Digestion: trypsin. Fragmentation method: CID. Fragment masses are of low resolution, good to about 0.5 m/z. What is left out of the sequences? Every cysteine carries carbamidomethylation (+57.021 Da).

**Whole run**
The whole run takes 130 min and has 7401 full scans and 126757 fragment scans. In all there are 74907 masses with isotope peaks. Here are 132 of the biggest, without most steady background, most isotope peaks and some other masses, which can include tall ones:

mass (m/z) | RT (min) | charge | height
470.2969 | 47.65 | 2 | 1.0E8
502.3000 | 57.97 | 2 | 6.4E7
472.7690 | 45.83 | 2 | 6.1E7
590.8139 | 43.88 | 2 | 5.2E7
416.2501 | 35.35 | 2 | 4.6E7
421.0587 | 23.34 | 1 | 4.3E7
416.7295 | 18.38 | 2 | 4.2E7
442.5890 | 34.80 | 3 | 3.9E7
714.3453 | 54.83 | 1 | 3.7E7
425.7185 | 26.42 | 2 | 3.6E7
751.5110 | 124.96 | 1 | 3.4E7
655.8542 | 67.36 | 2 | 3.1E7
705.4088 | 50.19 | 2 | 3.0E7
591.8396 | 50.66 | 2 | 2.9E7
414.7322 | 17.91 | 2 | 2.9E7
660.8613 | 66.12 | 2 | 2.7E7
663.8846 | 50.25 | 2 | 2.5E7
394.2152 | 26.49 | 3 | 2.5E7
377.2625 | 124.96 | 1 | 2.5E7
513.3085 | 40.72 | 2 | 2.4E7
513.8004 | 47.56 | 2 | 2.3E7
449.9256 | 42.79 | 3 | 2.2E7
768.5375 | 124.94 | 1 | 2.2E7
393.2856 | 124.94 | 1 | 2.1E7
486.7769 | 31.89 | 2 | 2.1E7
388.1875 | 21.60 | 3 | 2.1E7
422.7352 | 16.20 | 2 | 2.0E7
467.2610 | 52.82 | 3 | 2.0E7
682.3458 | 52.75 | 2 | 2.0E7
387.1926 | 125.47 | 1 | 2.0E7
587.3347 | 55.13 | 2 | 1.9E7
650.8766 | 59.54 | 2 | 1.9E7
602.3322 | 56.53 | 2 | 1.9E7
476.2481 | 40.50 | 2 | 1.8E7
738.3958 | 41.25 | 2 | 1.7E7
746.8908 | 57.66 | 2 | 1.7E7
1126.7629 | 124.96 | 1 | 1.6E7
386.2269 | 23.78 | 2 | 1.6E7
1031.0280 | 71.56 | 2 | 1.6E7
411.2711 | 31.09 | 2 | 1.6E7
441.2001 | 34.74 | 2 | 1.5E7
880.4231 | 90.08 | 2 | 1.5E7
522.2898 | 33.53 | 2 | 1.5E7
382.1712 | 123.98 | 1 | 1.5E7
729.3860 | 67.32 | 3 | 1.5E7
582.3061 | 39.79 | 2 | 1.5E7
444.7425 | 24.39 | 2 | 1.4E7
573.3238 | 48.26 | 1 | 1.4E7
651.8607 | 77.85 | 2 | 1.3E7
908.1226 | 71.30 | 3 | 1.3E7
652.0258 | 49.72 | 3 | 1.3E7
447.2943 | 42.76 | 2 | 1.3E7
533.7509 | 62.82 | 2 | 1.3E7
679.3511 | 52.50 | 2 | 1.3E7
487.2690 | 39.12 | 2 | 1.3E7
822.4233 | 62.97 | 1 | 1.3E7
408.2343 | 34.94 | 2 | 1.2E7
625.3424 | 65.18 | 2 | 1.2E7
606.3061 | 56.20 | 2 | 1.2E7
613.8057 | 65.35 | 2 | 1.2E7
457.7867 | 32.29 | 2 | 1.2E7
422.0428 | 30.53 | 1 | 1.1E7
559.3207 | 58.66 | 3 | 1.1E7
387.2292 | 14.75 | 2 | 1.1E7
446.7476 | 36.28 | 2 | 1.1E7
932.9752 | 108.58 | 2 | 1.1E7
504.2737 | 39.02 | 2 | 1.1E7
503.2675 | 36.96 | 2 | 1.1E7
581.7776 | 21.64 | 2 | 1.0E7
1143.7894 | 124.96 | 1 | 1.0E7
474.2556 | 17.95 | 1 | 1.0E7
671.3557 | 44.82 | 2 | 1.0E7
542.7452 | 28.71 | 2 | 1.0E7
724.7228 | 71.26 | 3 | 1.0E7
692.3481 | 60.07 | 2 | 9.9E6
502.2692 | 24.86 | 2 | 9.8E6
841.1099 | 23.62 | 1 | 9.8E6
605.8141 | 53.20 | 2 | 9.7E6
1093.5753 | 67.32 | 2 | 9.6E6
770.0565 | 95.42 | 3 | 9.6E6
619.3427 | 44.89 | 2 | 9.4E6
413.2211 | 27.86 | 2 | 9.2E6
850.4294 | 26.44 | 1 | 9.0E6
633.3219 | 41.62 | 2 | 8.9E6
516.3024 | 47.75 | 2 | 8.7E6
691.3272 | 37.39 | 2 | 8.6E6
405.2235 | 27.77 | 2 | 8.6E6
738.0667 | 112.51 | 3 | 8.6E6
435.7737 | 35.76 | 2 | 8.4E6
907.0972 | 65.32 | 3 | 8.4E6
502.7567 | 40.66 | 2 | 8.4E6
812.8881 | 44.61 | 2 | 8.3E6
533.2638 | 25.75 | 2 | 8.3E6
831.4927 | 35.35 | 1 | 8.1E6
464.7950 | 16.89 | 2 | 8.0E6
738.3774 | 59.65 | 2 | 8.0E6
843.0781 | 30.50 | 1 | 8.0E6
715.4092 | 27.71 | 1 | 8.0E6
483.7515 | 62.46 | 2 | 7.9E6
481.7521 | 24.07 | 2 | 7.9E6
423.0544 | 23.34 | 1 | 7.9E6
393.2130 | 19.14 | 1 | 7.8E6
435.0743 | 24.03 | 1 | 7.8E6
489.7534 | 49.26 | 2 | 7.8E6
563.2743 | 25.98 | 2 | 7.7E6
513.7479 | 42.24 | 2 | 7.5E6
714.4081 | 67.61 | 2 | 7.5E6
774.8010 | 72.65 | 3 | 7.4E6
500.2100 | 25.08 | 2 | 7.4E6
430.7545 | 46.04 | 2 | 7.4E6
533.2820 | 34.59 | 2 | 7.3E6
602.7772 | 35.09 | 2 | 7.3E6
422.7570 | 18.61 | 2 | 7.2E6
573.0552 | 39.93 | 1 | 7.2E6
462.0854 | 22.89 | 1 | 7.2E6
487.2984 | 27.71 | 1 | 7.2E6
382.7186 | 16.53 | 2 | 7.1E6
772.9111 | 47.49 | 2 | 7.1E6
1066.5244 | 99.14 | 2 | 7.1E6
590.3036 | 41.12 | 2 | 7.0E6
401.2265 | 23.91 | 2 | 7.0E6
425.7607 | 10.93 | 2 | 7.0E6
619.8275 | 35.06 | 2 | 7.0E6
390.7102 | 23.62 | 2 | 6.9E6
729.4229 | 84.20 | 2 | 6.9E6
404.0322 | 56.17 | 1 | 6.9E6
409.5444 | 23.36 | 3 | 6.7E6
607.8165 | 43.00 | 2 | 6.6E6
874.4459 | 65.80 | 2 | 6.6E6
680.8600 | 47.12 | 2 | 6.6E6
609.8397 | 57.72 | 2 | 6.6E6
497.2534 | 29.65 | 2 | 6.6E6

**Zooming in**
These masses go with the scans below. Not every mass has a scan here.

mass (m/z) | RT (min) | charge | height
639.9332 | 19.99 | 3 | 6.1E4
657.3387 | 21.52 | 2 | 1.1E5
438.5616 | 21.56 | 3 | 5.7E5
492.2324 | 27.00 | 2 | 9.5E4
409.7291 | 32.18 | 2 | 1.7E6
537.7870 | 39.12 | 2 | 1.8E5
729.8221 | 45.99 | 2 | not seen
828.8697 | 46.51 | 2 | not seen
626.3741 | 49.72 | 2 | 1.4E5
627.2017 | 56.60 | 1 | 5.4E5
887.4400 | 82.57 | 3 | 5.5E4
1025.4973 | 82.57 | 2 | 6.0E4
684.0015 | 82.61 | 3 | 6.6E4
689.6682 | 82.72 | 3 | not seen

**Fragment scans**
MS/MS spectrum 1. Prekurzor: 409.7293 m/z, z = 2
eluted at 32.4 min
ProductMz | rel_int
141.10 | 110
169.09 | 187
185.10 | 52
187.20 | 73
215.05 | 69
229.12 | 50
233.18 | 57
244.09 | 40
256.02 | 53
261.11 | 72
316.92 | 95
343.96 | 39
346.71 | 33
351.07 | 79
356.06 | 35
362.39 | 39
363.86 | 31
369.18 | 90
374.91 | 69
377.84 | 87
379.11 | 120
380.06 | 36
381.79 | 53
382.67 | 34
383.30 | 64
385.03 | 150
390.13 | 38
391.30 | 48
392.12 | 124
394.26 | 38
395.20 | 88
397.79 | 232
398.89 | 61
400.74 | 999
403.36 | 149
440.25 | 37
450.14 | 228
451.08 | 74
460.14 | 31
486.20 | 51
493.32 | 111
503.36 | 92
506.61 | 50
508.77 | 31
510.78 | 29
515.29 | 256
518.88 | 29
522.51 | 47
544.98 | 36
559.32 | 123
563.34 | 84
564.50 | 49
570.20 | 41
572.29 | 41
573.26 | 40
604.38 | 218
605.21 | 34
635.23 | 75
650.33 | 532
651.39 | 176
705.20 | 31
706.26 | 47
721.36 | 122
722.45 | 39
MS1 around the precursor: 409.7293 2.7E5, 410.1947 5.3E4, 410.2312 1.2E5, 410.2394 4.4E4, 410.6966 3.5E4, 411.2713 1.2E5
Rank 1: PASIAFGR [0.99]
Ion assignments:
- 400.74: prec-H2O²⁺
- 650.33: y6
- 450.14: y4
- 169.09: b2
- 651.39: y6 13C
- 559.32: a6
- 721.36: y7
- 379.11: y3
- 141.10: a2
- 369.18: b4
- 563.34: y5
- 451.08: y4 13C
- 215.05: y2-NH3
- 256.02: b3
- 722.45: y7 13C
- 440.25: b5
- 380.06: y3 13C

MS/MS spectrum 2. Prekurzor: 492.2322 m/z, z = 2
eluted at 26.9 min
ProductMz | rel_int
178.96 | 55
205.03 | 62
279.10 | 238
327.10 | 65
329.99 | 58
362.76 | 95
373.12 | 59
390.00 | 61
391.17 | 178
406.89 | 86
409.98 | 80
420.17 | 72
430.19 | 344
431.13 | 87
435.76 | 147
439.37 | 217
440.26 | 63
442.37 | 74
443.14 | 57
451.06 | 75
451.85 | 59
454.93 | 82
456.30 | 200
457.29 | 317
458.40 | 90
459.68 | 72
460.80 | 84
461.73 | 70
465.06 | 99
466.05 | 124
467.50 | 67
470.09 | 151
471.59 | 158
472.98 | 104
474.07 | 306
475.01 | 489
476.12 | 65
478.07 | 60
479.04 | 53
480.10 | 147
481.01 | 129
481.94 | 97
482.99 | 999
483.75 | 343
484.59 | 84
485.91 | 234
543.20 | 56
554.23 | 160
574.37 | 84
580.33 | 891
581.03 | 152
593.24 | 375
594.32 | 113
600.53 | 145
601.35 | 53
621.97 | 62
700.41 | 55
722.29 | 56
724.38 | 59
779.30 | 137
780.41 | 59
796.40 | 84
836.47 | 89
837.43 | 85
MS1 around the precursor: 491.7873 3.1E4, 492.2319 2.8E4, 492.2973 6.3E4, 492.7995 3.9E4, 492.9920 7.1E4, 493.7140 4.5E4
Rank 1: FGGEYPASR [0.99]
Ion assignments:
- 482.99: prec-H2O²⁺
- 593.24: y5
- 430.19: y4
- 391.17: b4
- 554.23: b5
- 779.30: y7
- 594.32: y5 13C
- 836.47: y8
- 431.13: y4 13C
- 205.03: b2
- 780.41: y7 13C
- 373.12: b4-H2O

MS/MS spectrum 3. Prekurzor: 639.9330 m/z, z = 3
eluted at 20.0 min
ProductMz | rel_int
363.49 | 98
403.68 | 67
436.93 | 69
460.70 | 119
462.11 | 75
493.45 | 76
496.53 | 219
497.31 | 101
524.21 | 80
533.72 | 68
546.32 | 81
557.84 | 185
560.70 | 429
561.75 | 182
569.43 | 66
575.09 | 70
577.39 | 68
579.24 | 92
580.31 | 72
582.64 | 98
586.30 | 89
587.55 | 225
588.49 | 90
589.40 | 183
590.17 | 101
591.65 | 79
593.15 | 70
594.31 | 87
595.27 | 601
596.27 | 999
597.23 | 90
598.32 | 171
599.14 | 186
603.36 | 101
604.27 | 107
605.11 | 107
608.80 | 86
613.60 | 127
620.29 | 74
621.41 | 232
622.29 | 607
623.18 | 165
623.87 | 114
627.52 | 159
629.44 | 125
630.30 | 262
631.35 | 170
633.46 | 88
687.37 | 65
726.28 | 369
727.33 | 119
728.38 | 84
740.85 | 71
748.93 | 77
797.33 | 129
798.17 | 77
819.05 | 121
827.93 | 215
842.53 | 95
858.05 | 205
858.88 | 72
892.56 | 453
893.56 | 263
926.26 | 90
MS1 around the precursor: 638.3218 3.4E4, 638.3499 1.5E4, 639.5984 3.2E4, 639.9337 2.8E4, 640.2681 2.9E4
Rank 1: MAADHHAADAEAPAHSAED isolated at M+1 [0.99]
Ion assignments:
- 596.27: b12²⁺ or y18³⁺
- 595.27: b18³⁺
- 892.56: b18²⁺
- 560.70: b11²⁺
- 726.28: y7
- 496.53: b10²⁺
- 827.93: b17²⁺
- 858.05: y17²⁺
- 797.33: y8
- 460.70: b9²⁺
- 727.33: y7 13C
- 926.26: y9
- 748.93: b15²⁺
- 798.17: y8 13C
- 687.37: y14-H2O²⁺

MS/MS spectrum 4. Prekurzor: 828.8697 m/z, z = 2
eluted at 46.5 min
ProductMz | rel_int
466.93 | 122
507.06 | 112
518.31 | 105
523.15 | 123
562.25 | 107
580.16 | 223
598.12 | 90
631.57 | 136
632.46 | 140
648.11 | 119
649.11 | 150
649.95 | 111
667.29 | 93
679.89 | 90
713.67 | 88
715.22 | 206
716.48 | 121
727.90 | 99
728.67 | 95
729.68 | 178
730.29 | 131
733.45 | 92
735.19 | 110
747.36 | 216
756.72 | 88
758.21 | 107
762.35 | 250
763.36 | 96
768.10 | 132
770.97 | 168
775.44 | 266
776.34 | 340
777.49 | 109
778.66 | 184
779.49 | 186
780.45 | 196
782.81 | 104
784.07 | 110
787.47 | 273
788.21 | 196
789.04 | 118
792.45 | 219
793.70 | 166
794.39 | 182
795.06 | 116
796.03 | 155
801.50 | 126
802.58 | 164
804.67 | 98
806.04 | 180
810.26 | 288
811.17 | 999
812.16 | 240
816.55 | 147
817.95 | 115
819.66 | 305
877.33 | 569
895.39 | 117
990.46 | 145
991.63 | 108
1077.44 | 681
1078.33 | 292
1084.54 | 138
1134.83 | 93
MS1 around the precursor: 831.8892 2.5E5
Rank 1: TSYDISLDDETQNR [0.99]
Ion assignments:
- 1077.44: y9
- 877.33: y7
- 819.66: prec-H2O²⁺
- 1078.33: y9 13C
- 762.35: y6
- 580.16: b5
- 780.45: b7
- 990.46: y8
- 895.39: b8
- 991.63: y8 13C
- 562.25: b5-H2O
- 518.31: y4
- 763.36: y6 13C
- 667.29: b6

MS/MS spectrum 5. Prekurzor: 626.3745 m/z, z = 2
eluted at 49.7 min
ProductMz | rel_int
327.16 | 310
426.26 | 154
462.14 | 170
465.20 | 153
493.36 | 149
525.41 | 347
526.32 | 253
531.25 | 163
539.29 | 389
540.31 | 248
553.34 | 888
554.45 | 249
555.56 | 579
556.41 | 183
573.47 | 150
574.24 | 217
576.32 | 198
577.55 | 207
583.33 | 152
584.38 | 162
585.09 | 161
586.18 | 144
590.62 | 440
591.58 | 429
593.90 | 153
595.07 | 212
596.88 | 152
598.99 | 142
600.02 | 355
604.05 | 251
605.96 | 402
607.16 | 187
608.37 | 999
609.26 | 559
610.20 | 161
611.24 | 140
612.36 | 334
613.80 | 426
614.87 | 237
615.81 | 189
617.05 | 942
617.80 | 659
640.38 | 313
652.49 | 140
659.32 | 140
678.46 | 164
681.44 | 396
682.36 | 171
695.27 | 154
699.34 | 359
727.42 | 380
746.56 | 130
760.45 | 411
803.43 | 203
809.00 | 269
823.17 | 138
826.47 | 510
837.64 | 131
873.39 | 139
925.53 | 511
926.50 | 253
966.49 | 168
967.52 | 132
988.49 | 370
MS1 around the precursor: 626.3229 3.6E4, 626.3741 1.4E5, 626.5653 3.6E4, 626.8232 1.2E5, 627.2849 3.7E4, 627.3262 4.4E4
Rank 1: NLVVVSSPPLAR [0.90]
Ion assignments:
- 553.34: y5
- 925.53: y9
- 826.47: y8
- 727.42: y7
- 699.34: b7
- 525.41: b5
- 612.36: b6
- 640.38: y6
- 327.16: b3
- 926.50: y9 13C
- 554.45: y5 13C
- 584.38: a6
- 426.26: b4

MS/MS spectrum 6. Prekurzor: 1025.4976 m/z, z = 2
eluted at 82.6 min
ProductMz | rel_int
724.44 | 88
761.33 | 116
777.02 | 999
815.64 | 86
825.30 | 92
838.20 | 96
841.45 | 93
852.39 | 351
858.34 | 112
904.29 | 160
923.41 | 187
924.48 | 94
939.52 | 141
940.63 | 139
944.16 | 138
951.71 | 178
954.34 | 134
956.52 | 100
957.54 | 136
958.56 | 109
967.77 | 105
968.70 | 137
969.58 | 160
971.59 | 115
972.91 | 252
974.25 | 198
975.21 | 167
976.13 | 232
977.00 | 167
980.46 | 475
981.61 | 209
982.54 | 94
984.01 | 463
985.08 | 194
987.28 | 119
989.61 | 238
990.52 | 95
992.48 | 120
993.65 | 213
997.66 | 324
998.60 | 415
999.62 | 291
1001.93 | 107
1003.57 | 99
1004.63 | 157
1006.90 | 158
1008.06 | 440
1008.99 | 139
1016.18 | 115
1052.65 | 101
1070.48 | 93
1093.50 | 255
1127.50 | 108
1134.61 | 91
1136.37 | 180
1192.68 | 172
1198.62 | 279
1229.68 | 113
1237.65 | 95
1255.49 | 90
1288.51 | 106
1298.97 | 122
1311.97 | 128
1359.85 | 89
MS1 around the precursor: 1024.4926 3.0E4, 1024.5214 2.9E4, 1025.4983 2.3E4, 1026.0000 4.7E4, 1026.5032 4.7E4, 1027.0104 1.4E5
Rank 1: NTVEDEAVVLGAGAFEMAAR [0.90]
Ion assignments:
- 980.46: y10
- 852.39: y8
- 1198.62: b12
- 1093.50: y11
- 981.61: y10 13C
- 923.41: y9
- 1192.68: y12
- 939.52: b9-H2O
- 957.54: b9
- 858.34: b8
- 1127.50: b11
- 1237.65: b13-H2O
- 924.48: y9 13C
- 841.45: b8-NH3
- 1070.48: b10
- 724.44: y6

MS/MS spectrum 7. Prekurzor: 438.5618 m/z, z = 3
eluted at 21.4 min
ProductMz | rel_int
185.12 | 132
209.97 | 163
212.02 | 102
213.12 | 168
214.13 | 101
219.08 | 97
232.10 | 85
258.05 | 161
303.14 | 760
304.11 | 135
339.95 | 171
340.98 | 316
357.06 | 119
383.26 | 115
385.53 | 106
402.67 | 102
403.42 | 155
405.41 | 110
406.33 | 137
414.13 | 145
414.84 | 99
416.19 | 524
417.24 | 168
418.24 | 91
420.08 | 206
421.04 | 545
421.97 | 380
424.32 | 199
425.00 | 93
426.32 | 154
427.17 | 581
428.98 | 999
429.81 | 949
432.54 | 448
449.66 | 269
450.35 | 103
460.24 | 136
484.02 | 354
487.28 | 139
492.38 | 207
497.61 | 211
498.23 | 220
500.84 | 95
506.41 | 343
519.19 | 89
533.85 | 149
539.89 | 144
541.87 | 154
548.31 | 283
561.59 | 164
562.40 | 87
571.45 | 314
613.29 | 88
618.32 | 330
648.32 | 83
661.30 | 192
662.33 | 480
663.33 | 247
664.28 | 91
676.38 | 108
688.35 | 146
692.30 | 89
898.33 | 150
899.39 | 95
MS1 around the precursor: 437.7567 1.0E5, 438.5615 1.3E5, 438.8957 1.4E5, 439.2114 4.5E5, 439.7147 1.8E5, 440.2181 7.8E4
Rank 1: FAQHTGANAIAGR [0.99]
Ion assignments:
- 303.14: y3
- 416.19: y4
- 432.54: prec-H2O³⁺
- 484.02: y10²⁺ or b4
- 506.41: b10²⁺
- 548.31: y11²⁺
- 449.66: b9²⁺
- 417.24: y4 13C
- 541.87: b11²⁺
- 898.33: b9
- 414.13: b8²⁺
- 487.28: y5
- 219.08: b2
- 899.39: b9 13C
- 232.10: y2

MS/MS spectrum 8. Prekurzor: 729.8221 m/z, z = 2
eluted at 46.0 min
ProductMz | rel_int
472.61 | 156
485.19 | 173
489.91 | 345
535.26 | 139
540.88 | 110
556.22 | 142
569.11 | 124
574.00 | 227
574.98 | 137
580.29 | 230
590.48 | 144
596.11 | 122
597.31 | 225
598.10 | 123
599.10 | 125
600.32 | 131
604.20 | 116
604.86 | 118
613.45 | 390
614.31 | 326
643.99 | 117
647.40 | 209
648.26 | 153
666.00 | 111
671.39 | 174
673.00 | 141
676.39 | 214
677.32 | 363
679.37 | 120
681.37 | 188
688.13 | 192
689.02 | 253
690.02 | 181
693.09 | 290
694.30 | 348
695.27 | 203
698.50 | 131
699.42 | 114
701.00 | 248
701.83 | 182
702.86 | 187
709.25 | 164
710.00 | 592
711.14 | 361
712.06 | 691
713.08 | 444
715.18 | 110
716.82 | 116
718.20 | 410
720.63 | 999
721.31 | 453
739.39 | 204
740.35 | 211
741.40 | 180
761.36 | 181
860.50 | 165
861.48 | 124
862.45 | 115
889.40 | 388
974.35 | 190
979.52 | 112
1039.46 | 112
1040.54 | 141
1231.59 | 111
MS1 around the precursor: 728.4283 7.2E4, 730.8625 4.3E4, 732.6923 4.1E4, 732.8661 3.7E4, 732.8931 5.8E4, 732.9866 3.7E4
Rank 1: no confident match

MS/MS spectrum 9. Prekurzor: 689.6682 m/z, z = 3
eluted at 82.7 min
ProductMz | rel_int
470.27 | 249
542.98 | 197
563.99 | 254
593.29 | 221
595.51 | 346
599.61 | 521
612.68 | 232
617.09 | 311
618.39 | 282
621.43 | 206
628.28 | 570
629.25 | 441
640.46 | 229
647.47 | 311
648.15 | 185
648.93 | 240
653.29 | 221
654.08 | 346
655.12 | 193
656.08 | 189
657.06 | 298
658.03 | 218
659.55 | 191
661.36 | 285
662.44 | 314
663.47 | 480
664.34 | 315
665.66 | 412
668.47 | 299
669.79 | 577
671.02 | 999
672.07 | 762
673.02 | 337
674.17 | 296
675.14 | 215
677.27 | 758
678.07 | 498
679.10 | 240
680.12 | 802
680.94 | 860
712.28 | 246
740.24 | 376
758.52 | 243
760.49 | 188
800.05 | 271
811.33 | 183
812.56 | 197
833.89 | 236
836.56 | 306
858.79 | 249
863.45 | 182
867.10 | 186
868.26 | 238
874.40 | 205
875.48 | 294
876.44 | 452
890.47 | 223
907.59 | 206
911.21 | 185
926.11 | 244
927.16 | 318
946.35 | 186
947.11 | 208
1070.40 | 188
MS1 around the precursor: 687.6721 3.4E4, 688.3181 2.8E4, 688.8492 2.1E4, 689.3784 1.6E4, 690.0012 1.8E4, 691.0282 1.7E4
Rank 1: NTVEDEAVVLGAGAFEM(+15.99)AAR isolated at M+1 [0.99]
Ion assignments:
- 628.28: b13²⁺
- 599.61: b12²⁺
- 876.44: y17²⁺
- 740.24: y6
- 875.48: b17²⁺
- 926.11: y18²⁺
- 868.26: y8
- 593.29: y5
- 1070.40: b10
- 946.35: b19²⁺
- 911.21: b18²⁺
- 811.33: y7

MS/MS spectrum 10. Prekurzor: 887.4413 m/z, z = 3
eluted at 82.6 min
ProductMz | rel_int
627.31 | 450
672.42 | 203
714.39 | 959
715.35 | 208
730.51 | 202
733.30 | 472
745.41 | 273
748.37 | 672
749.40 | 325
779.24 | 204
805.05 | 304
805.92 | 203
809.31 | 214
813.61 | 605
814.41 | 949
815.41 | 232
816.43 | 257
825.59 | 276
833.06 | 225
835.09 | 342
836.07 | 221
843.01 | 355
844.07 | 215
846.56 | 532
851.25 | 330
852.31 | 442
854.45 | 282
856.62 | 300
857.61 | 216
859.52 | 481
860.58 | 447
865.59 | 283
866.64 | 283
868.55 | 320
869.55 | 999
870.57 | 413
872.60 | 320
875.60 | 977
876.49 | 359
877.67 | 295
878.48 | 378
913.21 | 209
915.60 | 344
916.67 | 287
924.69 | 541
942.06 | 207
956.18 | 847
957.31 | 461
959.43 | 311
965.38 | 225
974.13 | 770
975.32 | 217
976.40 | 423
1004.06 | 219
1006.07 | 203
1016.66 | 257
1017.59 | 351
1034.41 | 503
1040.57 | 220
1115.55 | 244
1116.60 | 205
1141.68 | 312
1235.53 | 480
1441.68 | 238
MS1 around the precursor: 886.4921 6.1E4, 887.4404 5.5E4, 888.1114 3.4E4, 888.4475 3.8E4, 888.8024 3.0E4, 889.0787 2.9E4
Rank 1: IFGGSFGGPTLYENPFYVSPNQIR [0.90]
Ion assignments:
- 714.39: y6
- 974.13: b18²⁺
- 813.61: y7
- 924.69: b17²⁺
- 1034.41: b11
- 627.31: y5
- 976.40: y8
- 843.01: b16²⁺
- 1017.59: b19²⁺
- 915.60: b17-H2O²⁺
- 715.35: y6 13C

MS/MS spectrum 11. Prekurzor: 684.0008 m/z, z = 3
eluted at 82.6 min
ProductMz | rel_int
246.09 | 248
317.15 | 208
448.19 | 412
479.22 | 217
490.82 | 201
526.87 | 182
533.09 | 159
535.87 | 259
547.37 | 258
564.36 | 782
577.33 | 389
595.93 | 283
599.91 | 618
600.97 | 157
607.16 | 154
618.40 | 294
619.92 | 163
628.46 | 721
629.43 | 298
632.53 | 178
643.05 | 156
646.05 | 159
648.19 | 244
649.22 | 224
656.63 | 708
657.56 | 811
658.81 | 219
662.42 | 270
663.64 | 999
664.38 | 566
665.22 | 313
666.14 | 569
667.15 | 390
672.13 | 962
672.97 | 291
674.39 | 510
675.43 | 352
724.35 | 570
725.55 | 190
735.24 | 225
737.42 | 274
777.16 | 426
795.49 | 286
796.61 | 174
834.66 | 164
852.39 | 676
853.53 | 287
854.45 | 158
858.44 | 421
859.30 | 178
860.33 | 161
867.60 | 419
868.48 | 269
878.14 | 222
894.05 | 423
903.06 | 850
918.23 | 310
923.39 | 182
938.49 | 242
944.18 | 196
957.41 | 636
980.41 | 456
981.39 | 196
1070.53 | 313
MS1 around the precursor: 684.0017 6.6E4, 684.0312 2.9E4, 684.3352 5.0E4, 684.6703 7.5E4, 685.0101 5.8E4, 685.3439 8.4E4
Same neutral mass as scan 6, at another charge and at about the same time. The peaks in common include that scan's b9, b10, y6, y8, y9 and y10.
Rank 1: NTVEDEAVVLGAGAFEMAAR [0.99]
Ion assignments:
- 663.64: b14²⁺
- 903.06: b18²⁺
- 564.36: b11²⁺
- 628.46: b13²⁺
- 852.39: y8
- 957.41: b9
- 599.91: b12²⁺
- 724.35: y6
- 980.41: y10
- 894.05: b18-H2O²⁺
- 858.44: b8 or b17-H2O²⁺
- 867.60: b17²⁺
- 448.19: y4
- 577.33: y5
- 1070.53: b10
- 918.23: y18²⁺
- 853.53: y8 13C
- 795.49: y7 or y16-NH3²⁺
- 737.42: b15²⁺ or y15-H2O²⁺
- 535.87: b10²⁺
- 547.37: y11²⁺
- 246.09: y2
- 938.49: b19²⁺
- 317.15: y3
- 490.82: y10²⁺
- 981.39: y10 13C
- 725.55: y6 13C
- 923.39: y9
- 526.87: b10-H2O²⁺

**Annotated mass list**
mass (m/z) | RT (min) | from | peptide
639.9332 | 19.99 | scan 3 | MAADHHAADAEAPAHSAED isolated at M+1
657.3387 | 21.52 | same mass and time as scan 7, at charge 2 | FAQHTGANAIAGR
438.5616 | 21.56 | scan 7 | FAQHTGANAIAGR
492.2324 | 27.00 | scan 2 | FGGEYPASR
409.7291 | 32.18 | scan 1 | PASIAFGR
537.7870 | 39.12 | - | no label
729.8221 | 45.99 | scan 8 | no label
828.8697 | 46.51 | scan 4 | TSYDISLDDETQNR
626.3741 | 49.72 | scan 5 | NLVVVSSPPLAR
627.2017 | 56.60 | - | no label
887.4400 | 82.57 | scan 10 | IFGGSFGGPTLYENPFYVSPNQIR
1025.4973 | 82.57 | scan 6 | NTVEDEAVVLGAGAFEMAAR
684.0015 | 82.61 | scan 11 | NTVEDEAVVLGAGAFEMAAR
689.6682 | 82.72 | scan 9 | NTVEDEAVVLGAGAFEM(+15.99)AAR isolated at M+1